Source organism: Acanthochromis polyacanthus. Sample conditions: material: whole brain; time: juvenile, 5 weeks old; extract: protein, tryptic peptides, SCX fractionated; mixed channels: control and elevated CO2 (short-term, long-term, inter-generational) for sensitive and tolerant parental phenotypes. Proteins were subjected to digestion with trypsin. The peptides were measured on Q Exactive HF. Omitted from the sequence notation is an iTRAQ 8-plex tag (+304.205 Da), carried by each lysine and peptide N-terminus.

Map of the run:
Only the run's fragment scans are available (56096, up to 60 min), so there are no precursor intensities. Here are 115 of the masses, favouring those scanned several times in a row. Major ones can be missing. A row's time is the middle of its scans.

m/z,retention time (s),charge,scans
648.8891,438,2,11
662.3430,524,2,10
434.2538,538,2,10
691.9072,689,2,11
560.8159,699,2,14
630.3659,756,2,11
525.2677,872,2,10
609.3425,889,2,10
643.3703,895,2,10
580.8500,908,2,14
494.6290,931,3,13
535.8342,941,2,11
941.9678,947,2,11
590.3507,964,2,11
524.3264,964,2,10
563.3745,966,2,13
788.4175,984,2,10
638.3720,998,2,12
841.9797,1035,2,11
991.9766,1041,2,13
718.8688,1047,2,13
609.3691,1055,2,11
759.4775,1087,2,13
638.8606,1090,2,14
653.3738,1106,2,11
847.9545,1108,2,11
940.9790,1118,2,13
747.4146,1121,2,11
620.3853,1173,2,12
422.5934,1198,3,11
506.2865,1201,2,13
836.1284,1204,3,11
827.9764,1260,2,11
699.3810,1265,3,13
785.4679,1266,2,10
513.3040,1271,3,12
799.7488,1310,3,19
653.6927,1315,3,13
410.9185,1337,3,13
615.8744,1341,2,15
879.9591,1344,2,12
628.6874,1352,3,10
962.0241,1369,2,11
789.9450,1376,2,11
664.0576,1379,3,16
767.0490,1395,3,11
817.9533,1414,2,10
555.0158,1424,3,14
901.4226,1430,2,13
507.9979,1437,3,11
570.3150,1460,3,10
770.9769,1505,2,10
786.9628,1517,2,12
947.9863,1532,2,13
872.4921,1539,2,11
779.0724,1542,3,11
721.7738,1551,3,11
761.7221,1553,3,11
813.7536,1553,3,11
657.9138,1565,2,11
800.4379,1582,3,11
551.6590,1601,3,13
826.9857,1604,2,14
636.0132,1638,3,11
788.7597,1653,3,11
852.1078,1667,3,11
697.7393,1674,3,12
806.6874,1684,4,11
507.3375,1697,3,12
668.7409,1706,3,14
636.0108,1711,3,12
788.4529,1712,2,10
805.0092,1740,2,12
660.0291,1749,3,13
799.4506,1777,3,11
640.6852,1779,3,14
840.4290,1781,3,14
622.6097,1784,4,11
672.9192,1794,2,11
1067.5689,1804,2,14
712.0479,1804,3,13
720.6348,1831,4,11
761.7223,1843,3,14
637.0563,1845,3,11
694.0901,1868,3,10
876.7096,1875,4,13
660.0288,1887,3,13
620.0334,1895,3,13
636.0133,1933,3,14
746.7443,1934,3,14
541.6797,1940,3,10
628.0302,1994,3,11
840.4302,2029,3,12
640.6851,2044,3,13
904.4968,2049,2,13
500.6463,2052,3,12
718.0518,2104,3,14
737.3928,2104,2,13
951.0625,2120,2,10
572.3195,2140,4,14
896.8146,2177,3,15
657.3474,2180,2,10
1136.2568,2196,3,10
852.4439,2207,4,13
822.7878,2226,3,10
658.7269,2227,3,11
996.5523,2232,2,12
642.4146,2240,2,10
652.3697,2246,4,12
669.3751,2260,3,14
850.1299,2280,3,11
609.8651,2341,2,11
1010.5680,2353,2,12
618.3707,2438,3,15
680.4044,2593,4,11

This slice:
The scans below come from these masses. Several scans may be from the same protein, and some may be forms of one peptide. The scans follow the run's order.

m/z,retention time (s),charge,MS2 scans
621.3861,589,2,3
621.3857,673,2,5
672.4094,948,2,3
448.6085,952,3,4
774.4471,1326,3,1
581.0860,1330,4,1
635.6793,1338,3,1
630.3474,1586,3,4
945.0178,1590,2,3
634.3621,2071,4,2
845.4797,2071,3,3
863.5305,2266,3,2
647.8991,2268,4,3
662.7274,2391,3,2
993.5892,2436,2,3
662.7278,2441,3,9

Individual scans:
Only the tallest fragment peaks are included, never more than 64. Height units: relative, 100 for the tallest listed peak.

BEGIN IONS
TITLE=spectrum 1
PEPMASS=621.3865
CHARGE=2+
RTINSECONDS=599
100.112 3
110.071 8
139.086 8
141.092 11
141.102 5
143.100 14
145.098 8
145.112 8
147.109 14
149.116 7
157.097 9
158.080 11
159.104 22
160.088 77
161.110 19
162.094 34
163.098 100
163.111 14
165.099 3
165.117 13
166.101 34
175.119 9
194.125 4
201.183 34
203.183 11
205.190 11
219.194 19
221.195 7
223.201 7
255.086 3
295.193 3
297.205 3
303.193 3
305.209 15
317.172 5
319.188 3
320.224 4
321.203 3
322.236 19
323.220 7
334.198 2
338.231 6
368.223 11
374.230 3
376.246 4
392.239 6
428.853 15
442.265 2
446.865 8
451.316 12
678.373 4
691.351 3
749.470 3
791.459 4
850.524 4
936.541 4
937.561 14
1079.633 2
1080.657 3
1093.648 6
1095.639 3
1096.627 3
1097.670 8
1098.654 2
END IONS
Shortlist:
* STGAGLK 0.90
Assignments: y1 = 451.32, y5 = 749.47, y6 = 850.52, b1 = 392.24, b5 = 678.37, b6 = 791.46, intact tag = 305.21

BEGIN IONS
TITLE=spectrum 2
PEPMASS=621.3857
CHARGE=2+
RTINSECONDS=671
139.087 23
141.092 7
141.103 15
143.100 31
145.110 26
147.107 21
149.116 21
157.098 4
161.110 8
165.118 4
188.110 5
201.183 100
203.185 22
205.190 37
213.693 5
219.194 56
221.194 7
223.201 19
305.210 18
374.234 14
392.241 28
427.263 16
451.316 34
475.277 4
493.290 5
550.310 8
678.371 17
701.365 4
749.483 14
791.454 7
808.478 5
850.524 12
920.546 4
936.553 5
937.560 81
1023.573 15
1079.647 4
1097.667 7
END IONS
The same precursor as scan 1. Recurring here: that scan's b1, b5, b6, y1, y5 and y6.
Shortlist:
* STGAGLK 0.99
Assignments: y1 = 451.32, y5 = 749.48, y6 = 850.52, b1 = 392.24, b2 = 493.29, b3 = 550.31, b5 = 678.37, b6 = 791.45, b2-H2O = 475.28, intact tag = 305.21

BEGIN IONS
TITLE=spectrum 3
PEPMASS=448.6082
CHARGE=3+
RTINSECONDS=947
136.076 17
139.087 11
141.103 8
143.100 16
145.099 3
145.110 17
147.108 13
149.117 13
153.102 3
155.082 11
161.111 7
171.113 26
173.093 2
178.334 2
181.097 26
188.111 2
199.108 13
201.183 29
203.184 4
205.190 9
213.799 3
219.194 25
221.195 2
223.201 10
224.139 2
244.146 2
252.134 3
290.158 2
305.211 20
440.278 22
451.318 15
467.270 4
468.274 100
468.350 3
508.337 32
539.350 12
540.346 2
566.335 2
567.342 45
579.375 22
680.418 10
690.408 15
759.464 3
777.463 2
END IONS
Shortlist:
* YVPTAGK 0.99
Assignments: y1 = 451.32, y2 = 508.34, y3 = 579.38, y4 = 680.42, b1 = 468.27, b2 = 567.34, y5-H2O = 759.46, a1 = 440.28, a2 = 539.35, internal PT-CO = 171.11, internal PT-H2O = 181.10, internal PT = 199.11, imm. Y = 136.08, intact tag = 305.21

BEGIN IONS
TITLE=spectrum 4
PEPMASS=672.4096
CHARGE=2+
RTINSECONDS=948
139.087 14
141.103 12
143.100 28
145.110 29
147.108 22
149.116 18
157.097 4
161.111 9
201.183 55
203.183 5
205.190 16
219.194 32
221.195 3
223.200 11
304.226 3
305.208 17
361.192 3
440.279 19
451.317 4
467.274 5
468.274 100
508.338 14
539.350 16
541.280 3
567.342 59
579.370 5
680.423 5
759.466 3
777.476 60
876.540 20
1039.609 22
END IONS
Same neutral mass as scan 3, in a different charge state and at about the same time. The peaks in common include scan 3's b1, b2, y1, y2, y3 and y4.
Shortlist:
* YVPTAGK 0.99
Assignments: y1 = 451.32, y2 = 508.34, y3 = 579.37, y4 = 680.42, y5 = 777.48, y6 = 876.54, b1 = 468.27, b2 = 567.34, y5-H2O = 759.47, a1 = 440.28, a2 = 539.35

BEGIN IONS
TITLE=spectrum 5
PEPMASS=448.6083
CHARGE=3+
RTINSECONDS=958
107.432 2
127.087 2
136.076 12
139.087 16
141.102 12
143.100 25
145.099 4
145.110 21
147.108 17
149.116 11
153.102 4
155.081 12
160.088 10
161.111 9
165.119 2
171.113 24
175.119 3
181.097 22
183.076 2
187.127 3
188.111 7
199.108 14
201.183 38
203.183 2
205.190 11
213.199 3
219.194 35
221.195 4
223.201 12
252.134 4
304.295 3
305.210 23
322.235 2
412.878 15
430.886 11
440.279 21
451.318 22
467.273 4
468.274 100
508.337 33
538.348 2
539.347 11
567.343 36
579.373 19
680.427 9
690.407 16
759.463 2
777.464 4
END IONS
Same precursor as scan 3 and at about the same time. Recurring here: scan 3's b1, b2, y1, y2, y3 and y4.
Shortlist:
* YVPTAGK 0.99
Assignments: y1 = 451.32, y2 = 508.34, y3 = 579.37, y4 = 680.43, y5 = 777.46, b1 = 468.27, b2 = 567.34, y5-H2O = 759.46, a1 = 440.28, a2 = 539.35, imm. Y = 136.08, intact tag = 305.21

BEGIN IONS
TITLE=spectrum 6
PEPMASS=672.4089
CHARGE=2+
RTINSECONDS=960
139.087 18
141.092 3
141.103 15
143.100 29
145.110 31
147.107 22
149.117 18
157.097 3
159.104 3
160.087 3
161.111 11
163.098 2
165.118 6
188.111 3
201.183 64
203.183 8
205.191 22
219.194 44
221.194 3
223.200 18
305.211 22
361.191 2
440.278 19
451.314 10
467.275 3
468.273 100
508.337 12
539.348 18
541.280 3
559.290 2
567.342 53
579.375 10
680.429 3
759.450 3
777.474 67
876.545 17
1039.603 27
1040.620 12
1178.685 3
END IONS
The same neutral mass as scan 5, in a different charge state and at about the same time. Shared peaks include that scan's b1, b2, y1, y2, y3, y4 and y5.
Shortlist:
* YVPTAGK 0.99
Assignments: y1 = 451.31, y2 = 508.34, y3 = 579.38, y4 = 680.43, y5 = 777.47, y6 = 876.55, b1 = 468.27, b2 = 567.34, a1 = 440.28, a2 = 539.35, intact tag = 305.21

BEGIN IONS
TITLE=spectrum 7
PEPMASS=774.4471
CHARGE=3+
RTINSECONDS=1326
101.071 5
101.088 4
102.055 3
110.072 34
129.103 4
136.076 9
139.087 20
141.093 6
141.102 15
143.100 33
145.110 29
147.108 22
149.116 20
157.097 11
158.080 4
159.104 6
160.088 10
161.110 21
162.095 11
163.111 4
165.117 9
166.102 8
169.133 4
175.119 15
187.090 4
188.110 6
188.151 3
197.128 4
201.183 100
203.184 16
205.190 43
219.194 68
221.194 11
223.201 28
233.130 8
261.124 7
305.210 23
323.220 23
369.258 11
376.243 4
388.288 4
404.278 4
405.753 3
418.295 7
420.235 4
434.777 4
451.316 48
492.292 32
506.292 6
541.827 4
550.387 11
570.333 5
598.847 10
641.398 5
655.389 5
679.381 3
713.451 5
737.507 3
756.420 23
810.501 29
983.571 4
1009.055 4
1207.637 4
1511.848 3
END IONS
Shortlist:
* KMDVGGLSDPYVK 0.99
Assignments: y1 = 451.32, y2 = 550.39, y3 = 713.45, y4 = 810.50, y4²⁺ = 405.75, b1 = 737.51, b1²⁺ = 369.26, b2²⁺ = 434.78, b3 = 983.57, b3²⁺ = 492.29, b4²⁺ = 541.83, b5²⁺ = 570.33, b6²⁺ = 598.85, b7²⁺ = 655.39, b9 = 1511.85, b9²⁺ = 756.42, imm. Y = 136.08, intact tag = 305.21

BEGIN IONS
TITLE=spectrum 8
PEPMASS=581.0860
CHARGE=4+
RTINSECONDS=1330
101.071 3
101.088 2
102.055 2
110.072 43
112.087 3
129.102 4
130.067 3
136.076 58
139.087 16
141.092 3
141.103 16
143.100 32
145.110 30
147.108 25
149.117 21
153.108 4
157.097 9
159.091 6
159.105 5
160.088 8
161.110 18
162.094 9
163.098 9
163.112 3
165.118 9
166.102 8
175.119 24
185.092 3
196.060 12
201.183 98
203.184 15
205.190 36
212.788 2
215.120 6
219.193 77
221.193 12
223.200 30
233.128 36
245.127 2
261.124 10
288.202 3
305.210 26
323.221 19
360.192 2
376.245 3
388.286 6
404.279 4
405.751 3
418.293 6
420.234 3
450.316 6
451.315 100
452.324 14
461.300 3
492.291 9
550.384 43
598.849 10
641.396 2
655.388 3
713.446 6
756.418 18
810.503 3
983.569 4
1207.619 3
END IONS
Same neutral mass as scan 7, at another charge and at about the same time. Recurring here: scan 7's b6²⁺, b7²⁺, b9²⁺, y1, y2, y3, y4 and y4²⁺.
Shortlist:
* KMDVGGLSDPYVK 0.99
Assignments: y1 = 451.32, y2 = 550.38, y3 = 713.45, y4 = 810.50, y4²⁺ = 405.75, b3 = 983.57, b3²⁺ = 492.29, b6²⁺ = 598.85, b7²⁺ = 655.39, b9²⁺ = 756.42, internal PYV = 360.19, imm. Y = 136.08, intact tag = 305.21

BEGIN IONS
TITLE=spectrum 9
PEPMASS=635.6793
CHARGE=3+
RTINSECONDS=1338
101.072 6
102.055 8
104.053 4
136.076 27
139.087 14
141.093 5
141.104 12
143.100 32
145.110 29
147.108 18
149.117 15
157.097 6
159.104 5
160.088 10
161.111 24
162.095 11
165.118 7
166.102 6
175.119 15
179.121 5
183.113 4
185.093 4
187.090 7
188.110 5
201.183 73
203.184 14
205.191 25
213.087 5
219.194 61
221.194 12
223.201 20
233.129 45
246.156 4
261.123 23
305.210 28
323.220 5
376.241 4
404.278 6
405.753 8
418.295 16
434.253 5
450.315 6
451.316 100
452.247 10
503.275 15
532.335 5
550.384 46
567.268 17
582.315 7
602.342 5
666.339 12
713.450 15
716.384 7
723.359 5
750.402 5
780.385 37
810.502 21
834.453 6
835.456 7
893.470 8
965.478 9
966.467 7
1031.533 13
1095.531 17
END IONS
Compared with scan 8, this peptide measures about 416.30 Da lighter. Recurring here: scan 8's y1, y2, y3, y4 and y4²⁺. Moved by the same mass: that scan's b3 to 567.27 (b2 here).
Shortlist:
* M[Oxidation]DVGGLSDPYVK 0.99
Assignments: y1 = 451.32, y2 = 550.38, y3 = 713.45, y4 = 810.50, y4²⁺ = 405.75, b1 = 452.25, b2 = 567.27, b3 = 666.34, b4 = 723.36, b5 = 780.39, b6 = 893.47, b8 = 1095.53, b2-CH4SO = 503.28, b3-CH4SO = 602.34, b5-CH4SO = 716.38, b8-CH4SO = 1031.53, imm. M = 104.05, imm. Y = 136.08, intact tag = 305.21

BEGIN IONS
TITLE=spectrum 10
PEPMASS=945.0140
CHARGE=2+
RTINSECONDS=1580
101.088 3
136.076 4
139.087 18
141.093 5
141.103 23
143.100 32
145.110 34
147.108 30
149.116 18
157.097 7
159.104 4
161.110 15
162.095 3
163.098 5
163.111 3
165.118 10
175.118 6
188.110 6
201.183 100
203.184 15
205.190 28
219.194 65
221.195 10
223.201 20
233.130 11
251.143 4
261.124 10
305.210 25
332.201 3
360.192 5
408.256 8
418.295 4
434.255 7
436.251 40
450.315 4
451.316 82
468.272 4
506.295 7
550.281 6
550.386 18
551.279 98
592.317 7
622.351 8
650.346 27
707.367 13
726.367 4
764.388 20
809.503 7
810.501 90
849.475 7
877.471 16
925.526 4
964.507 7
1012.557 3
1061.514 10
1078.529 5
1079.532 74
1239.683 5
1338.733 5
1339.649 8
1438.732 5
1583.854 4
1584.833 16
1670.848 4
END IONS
Compared with scan 9, this peptide measures about 16.00 Da lighter. Recurring here: scan 9's y1, y2 and y4. Shifted by that mass: that scan's b1 to 436.25, b2 to 551.28, b3 to 650.35, b4 to 707.37, b5 to 764.39.
Shortlist:
* MDVGGLSDPYVK 0.99
Assignments: y1 = 451.32, y2 = 550.39, y4 = 810.50, y5 = 925.53, y6 = 1012.56, y9 = 1239.68, b1 = 436.25, b2 = 551.28, b3 = 650.35, b4 = 707.37, b5 = 764.39, b6 = 877.47, b7 = 964.51, b8 = 1079.53, b10 = 1339.65, b8-H2O = 1061.51, a1 = 408.26, a3 = 622.35, a6 = 849.48, internal VG = 157.10, internal PY-CO = 233.13, internal PY = 261.12, internal PYV = 360.19, imm. Y = 136.08, intact tag = 305.21

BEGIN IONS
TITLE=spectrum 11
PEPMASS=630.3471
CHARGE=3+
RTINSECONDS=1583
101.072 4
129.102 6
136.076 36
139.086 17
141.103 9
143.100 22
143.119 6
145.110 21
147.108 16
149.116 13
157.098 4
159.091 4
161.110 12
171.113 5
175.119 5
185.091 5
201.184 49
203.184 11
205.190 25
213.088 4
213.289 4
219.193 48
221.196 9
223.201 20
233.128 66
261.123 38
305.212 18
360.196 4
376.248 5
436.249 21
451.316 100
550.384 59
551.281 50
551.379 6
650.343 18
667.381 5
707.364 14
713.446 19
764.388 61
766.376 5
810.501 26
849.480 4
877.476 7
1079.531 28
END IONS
Same neutral mass as scan 10, at another charge and at about the same time. Recurring here: scan 10's b3, b4, b5, b6, b8, y1, y2 and y4.
Shortlist:
* MDVGGLSDPYVK 0.99
Assignments: y1 = 451.32, y2 = 550.38, y3 = 713.45, y4 = 810.50, b1 = 436.25, b2 = 551.28, b3 = 650.34, b4 = 707.36, b5 = 764.39, b6 = 877.48, b8 = 1079.53, a6 = 849.48, internal VG-CO = 129.10, internal GL-CO = 143.12, internal VG = 157.10, internal GL = 171.11, internal DP-CO = 185.09, internal DP = 213.09, internal PY-CO = 233.13, internal PY = 261.12, imm. Y = 136.08, intact tag = 305.21

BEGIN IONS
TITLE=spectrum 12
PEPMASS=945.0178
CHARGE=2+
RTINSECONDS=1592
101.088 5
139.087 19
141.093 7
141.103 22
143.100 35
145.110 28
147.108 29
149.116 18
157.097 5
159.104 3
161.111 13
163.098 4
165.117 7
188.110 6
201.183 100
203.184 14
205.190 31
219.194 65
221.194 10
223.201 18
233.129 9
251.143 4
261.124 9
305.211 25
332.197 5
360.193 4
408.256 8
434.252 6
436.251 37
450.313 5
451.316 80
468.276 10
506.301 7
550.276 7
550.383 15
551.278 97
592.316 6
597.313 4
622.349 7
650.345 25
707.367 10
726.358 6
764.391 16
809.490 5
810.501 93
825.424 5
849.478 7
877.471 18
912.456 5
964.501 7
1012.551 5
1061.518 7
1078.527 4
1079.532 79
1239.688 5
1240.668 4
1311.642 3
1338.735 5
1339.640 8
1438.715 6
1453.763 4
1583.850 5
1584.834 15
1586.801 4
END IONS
The same neutral mass as scan 11, in a different charge state and at about the same time. Shared peaks include scan 11's b3, b4, b5, b6, b8, y1, y2 and y4.
Shortlist:
* MDVGGLSDPYVK 0.99
Assignments: y1 = 451.32, y2 = 550.38, y4 = 810.50, y6 = 1012.55, y9 = 1239.69, y10 = 1338.74, y11 = 1453.76, b1 = 436.25, b2 = 551.28, b3 = 650.35, b4 = 707.37, b5 = 764.39, b6 = 877.47, b7 = 964.50, b8 = 1079.53, b10 = 1339.64, b11 = 1438.72, b8-H2O = 1061.52, a1 = 408.26, a3 = 622.35, a6 = 849.48, a10 = 1311.64, internal VG = 157.10, internal PY-CO = 233.13, internal PY = 261.12, internal PYV = 360.19, intact tag = 305.21

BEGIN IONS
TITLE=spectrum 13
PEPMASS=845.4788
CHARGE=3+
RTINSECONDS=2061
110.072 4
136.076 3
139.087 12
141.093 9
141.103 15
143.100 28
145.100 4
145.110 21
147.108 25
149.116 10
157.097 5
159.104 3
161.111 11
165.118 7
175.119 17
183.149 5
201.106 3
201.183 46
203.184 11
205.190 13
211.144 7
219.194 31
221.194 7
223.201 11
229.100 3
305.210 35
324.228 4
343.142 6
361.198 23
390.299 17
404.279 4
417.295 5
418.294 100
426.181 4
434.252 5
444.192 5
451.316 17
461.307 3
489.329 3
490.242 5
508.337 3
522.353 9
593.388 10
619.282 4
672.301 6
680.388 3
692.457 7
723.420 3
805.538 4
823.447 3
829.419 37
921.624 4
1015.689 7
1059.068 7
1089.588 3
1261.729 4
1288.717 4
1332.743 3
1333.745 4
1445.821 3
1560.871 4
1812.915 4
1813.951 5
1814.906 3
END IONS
Shortlist:
* IPMNTLDLAKPIEEWR 0.99
Assignments: y1 = 175.12, y2 = 361.20, y3 = 490.24, y4 = 619.28, y6 = 829.42, y7 = 1261.73, y8 = 1332.74, y9 = 1445.82, y9²⁺ = 723.42, y10 = 1560.87, y15²⁺ = 1059.07, b1 = 418.29, b7 = 1089.59, a1 = 390.30, internal PMN = 343.14, internal PMNT = 444.19, internal PMNTLD = 672.30, intact tag = 305.21, y8 M+1 = 1333.75

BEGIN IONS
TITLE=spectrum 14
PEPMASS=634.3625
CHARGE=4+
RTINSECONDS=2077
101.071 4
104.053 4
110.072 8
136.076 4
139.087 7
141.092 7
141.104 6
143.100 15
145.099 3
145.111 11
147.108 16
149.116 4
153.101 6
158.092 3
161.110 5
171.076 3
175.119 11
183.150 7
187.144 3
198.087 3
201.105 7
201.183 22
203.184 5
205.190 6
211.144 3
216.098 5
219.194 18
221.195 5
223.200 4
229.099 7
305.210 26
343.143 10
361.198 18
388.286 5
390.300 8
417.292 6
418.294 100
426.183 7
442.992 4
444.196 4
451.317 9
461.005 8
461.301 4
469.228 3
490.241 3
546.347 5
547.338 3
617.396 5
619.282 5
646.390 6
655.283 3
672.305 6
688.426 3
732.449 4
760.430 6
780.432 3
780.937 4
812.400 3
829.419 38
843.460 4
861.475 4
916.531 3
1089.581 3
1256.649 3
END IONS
Same neutral mass as scan 13, at another charge and at about the same time. Shared peaks include that scan's b1, b7, y1, y2, y3, y4 and y6.
Shortlist:
* IPMNTLDLAKPIEEWR 0.99
Assignments: y1 = 175.12, y2 = 361.20, y3 = 490.24, y4 = 619.28, y6 = 829.42, y10²⁺ = 780.94, b1 = 418.29, b3 = 646.39, b4 = 760.43, b5 = 861.48, b7 = 1089.58, y1-NH3 = 158.09, y6-NH3 = 812.40, b5-H2O = 843.46, a1 = 390.30, internal PI-CO = 183.15, internal NT-H2O = 198.09, internal PM-CO = 201.11, internal PI = 211.14, internal NT = 216.10, internal PM = 229.10, internal PMN = 343.14, internal PIEE = 469.23, internal PMNTLD = 672.31, imm. M = 104.05, intact tag = 305.21

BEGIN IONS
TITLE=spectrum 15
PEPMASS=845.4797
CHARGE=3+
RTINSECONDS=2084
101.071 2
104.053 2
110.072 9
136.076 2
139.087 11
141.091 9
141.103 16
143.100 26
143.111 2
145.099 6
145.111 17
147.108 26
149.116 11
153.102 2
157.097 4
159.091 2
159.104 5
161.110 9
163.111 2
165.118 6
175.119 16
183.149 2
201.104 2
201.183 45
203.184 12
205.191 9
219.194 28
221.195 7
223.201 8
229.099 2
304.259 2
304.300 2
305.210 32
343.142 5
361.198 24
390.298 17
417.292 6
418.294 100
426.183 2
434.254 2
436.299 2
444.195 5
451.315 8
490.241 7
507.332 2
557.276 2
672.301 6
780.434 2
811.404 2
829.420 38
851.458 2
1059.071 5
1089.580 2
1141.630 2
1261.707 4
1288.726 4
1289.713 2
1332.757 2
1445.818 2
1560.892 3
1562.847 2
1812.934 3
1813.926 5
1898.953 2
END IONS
Same precursor as scan 13 and at about the same time. The peaks in common include scan 13's b1, y1, y2, y3, y6, y8 and y15²⁺.
Shortlist:
* IPMNTLDLAKPIEEWR 0.99
Assignments: y1 = 175.12, y2 = 361.20, y3 = 490.24, y6 = 829.42, y8 = 1332.76, y15²⁺ = 1059.07, b1 = 418.29, y6-H2O = 811.40, a1 = 390.30, internal PMN = 343.14, internal PMNTL = 557.28, internal PMNTLD = 672.30, imm. M = 104.05, imm. W = 159.09, intact tag = 305.21

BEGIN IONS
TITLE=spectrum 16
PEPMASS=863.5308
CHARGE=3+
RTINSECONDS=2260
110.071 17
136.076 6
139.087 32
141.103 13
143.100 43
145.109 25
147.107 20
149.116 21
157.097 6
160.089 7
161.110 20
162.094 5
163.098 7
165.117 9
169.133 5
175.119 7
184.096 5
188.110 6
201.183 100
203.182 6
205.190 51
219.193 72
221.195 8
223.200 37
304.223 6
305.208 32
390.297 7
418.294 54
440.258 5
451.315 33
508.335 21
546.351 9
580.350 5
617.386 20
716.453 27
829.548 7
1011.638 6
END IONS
Shortlist:
* IQAVITVLDYDKIGK 0.99
Assignments: y1 = 451.32, y2 = 508.34, b1 = 418.29, b2 = 546.35, b3 = 617.39, b4 = 716.45, b5 = 829.55, b7-H2O = 1011.64, a1 = 390.30, imm. Y = 136.08, intact tag = 305.21

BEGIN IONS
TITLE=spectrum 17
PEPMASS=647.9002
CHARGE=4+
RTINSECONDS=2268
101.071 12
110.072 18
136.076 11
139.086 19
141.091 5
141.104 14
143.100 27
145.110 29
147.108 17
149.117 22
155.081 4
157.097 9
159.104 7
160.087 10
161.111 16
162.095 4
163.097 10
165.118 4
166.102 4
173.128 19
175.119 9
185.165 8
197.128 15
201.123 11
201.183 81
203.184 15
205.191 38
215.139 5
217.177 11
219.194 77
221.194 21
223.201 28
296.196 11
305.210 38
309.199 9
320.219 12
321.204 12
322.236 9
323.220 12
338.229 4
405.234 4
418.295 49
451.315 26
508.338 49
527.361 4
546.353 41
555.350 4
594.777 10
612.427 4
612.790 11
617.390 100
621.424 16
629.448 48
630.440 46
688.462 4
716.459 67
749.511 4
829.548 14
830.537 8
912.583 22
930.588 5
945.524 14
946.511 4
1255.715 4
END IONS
The same neutral mass as scan 16, in a different charge state and at about the same time. The peaks in common include that scan's b1, b2, b3, b4, b5, y1 and y2.
Shortlist:
* IQAVITVLDYDKIGK 0.99
Assignments: y1 = 451.32, y2 = 508.34, y3 = 621.42, y4²⁺ = 527.36, b1 = 418.30, b2 = 546.35, b3 = 617.39, b4 = 716.46, b5 = 829.55, b6 = 930.59, b6-H2O = 912.58, a4 = 688.46, imm. Q = 101.07, imm. Y = 136.08, intact tag = 305.21

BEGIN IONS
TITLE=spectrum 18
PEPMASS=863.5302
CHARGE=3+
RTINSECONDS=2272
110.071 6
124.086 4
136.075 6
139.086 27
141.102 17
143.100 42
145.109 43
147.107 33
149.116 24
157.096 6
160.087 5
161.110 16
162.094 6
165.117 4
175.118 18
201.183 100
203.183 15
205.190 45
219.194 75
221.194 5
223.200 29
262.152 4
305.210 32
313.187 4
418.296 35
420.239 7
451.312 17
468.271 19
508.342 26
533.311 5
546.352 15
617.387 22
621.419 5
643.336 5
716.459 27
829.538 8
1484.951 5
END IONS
Same precursor as scan 16 and at about the same time. Shared peaks include scan 16's b1, b2, b3, b4, b5, y1 and y2.
Shortlist:
* IQAVITVLDYDKIGK 0.99
Assignments: y1 = 451.31, y2 = 508.34, y3 = 621.42, b1 = 418.30, b2 = 546.35, b3 = 617.39, b4 = 716.46, b5 = 829.54, imm. Y = 136.08, intact tag = 305.21

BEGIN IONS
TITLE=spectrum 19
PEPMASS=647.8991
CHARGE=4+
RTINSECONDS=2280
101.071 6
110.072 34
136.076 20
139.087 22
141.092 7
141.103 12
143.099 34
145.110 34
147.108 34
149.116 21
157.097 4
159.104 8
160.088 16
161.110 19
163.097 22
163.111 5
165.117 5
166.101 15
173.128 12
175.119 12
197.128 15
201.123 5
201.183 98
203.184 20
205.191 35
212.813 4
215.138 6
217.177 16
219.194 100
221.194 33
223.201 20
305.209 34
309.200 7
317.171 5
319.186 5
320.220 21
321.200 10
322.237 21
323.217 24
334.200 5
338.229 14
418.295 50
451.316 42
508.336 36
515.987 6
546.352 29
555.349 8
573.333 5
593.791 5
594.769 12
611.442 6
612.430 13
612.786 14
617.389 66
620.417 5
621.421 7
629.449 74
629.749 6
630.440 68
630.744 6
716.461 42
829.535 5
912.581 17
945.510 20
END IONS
The same neutral mass as scan 18, at another charge and at about the same time. Shared peaks include scan 18's b1, b2, b3, b4, b5, y1, y2 and y3.
Shortlist:
* IQAVITVLDYDKIGK 0.99
Assignments: y1 = 451.32, y2 = 508.34, y3 = 621.42, b1 = 418.30, b2 = 546.35, b3 = 617.39, b4 = 716.46, b5 = 829.54, b6-H2O = 912.58, imm. Q = 101.07, imm. Y = 136.08, intact tag = 305.21

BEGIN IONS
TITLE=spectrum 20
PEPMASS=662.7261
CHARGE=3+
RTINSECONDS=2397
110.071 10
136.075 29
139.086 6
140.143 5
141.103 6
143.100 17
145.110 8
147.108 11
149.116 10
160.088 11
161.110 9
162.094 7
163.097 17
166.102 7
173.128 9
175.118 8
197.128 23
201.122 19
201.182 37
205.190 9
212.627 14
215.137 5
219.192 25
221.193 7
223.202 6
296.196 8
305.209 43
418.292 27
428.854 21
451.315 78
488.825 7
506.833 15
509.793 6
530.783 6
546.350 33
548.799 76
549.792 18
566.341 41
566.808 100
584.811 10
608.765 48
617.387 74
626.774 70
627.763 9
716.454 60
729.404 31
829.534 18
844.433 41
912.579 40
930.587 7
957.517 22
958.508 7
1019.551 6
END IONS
Relative to scan 19, the neutral mass is about 602.41 Da lighter. Shared peaks include scan 19's b1, b2, b3, b4, b5 and y1.
Shortlist:
* IQAVITVLDYDK 0.99
Assignments: y1 = 451.32, y2 = 566.34, y3 = 729.40, y4 = 844.43, y5 = 957.52, b1 = 418.29, b2 = 546.35, b3 = 617.39, b4 = 716.45, b5 = 829.53, b6 = 930.59, b6-H2O = 912.58, internal TV-CO = 173.13, internal IT-H2O = 197.13, internal TV = 201.12, internal IT = 215.14, imm. Y = 136.08, intact tag = 305.21

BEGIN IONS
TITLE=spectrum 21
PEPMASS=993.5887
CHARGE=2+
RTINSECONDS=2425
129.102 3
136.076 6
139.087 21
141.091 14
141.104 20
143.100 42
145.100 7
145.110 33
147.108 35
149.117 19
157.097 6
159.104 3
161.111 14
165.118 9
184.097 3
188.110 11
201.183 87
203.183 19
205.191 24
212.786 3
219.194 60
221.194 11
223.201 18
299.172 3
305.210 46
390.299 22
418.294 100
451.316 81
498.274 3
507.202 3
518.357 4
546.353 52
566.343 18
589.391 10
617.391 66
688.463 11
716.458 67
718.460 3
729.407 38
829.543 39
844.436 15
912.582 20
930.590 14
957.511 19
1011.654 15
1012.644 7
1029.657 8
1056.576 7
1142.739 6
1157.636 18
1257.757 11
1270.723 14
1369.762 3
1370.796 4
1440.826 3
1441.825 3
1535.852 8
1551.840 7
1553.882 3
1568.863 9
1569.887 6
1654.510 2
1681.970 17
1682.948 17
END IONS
Same neutral mass as scan 20, in a different charge state and at about the same time. The peaks in common include that scan's b4, b5, b6, y1, y2, y3, y4 and y5.
Shortlist:
* IQAVITVLDYDK 0.99
Assignments: y1 = 451.32, y2 = 566.34, y3 = 729.41, y4 = 844.44, y5 = 957.51, y6 = 1056.58, y7 = 1157.64, y8 = 1270.72, y10 = 1440.83, y11 = 1568.86, b1 = 418.29, b2 = 546.35, b3 = 617.39, b4 = 716.46, b5 = 829.54, b6 = 930.59, b7 = 1029.66, b8 = 1142.74, b9 = 1257.76, b11 = 1535.85, y11-NH3 = 1551.84, b6-H2O = 912.58, b7-H2O = 1011.65, b7-NH3 = 1012.64, a1 = 390.30, a2 = 518.36, a3 = 589.39, a4 = 688.46, internal QAV = 299.17, imm. Y = 136.08, intact tag = 305.21, y10 M+1 = 1441.83

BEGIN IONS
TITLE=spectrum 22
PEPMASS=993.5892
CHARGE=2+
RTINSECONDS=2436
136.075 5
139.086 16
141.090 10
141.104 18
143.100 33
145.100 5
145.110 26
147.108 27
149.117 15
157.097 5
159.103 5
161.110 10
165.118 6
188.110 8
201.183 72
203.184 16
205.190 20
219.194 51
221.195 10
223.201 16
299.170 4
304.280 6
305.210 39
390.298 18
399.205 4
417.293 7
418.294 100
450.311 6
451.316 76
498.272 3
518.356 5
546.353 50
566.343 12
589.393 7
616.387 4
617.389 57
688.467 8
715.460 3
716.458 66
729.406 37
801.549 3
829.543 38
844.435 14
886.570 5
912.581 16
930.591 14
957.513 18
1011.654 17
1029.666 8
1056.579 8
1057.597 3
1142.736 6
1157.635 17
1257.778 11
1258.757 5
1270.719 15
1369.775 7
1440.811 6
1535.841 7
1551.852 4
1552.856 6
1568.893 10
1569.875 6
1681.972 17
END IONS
Same precursor as scan 21 and at about the same time. Shared peaks include scan 21's y3, y4, y5, y6, y7, y8, y10 and y11.
Shortlist:
* IQAVITVLDYDK 0.99
Assignments: y1 = 451.32, y2 = 566.34, y3 = 729.41, y4 = 844.44, y5 = 957.51, y6 = 1056.58, y7 = 1157.64, y8 = 1270.72, y9 = 1369.78, y10 = 1440.81, y11 = 1568.89, b1 = 418.29, b2 = 546.35, b3 = 617.39, b4 = 716.46, b5 = 829.54, b6 = 930.59, b7 = 1029.67, b8 = 1142.74, b9 = 1257.78, b11 = 1535.84, y11-NH3 = 1551.85, b6-H2O = 912.58, b7-H2O = 1011.65, a1 = 390.30, a2 = 518.36, a3 = 589.39, a4 = 688.47, a5 = 801.55, internal QAV = 299.17, imm. Y = 136.08, intact tag = 305.21, y11-NH3 M+1 = 1552.86

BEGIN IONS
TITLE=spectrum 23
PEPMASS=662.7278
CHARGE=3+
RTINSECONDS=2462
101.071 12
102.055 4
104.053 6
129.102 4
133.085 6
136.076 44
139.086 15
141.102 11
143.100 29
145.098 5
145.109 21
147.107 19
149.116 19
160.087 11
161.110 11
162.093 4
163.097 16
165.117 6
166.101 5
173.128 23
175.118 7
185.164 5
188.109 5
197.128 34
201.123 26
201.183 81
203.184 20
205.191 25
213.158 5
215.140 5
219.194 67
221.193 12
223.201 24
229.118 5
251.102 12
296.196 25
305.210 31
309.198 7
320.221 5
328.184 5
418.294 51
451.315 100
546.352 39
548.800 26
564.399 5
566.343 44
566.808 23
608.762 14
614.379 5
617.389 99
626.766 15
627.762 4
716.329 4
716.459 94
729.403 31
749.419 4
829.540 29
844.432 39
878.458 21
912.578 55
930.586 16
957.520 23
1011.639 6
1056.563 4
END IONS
The same neutral mass as scan 21, in a different charge state. Shared peaks include scan 21's b4, b5, b6, y1, y2, y3, y4 and y5.
Shortlist:
* IQAVITVLDYDK 0.99
Assignments: y1 = 451.32, y2 = 566.34, y3 = 729.40, y4 = 844.43, y5 = 957.52, b1 = 418.29, b2 = 546.35, b3 = 617.39, b4 = 716.46, b5 = 829.54, b6 = 930.59, b6-H2O = 912.58, b7-H2O = 1011.64, internal TV-CO = 173.13, internal VI-CO = 185.16, internal IT-H2O = 197.13, internal TV = 201.12, internal VI = 213.16, internal IT = 215.14, internal LD = 229.12, internal VLD = 328.18, imm. Q = 101.07, imm. Y = 136.08, intact tag = 305.21

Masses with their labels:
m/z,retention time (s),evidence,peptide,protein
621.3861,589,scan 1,STGAGLK,Synaptotagmin IIa (A0A3Q1GQI1)
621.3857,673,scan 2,STGAGLK,Synaptotagmin IIa (A0A3Q1GQI1)
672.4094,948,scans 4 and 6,YVPTAGK,Synaptotagmin IIa (A0A3Q1GQI1)
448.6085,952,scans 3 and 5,YVPTAGK,Synaptotagmin IIa (A0A3Q1GQI1)
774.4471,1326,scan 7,KMDVGGLSDPYVK,Synaptotagmin IIa (A0A3Q1GQI1)
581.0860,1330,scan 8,KMDVGGLSDPYVK,Synaptotagmin IIa (A0A3Q1GQI1)
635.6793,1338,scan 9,M[Oxidation]DVGGLSDPYVK,Synaptotagmin IIa (A0A3Q1GQI1)
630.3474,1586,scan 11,MDVGGLSDPYVK,Synaptotagmin IIa (A0A3Q1GQI1)
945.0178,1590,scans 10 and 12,MDVGGLSDPYVK,Synaptotagmin IIa (A0A3Q1GQI1)
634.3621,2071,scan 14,IPMNTLDLAKPIEEWR,Synaptotagmin IIa (A0A3Q1GQI1)
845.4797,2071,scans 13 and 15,IPMNTLDLAKPIEEWR,Synaptotagmin IIa (A0A3Q1GQI1)
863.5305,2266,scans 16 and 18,IQAVITVLDYDKIGK,Synaptotagmin IIa (A0A3Q1GQI1)
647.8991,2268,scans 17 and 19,IQAVITVLDYDKIGK,Synaptotagmin IIa (A0A3Q1GQI1)
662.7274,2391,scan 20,IQAVITVLDYDK,Synaptotagmin IIa (A0A3Q1GQI1)
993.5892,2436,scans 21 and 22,IQAVITVLDYDK,Synaptotagmin IIa (A0A3Q1GQI1)
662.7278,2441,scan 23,IQAVITVLDYDK,Synaptotagmin IIa (A0A3Q1GQI1)

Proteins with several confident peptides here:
- Scans 1, 2, 3, 4, 5, 6, 7, 8, 9, 10, 11, 12, 13, 14, 15, 16, 17, 18, 19, 20, 21, 22 and 23: 7 peptides of Synaptotagmin IIa (A0A3Q1GQI1). These scans cover residues 254-269, 291-297, 310-322, 364-378 and 391-397 of its 433 residues.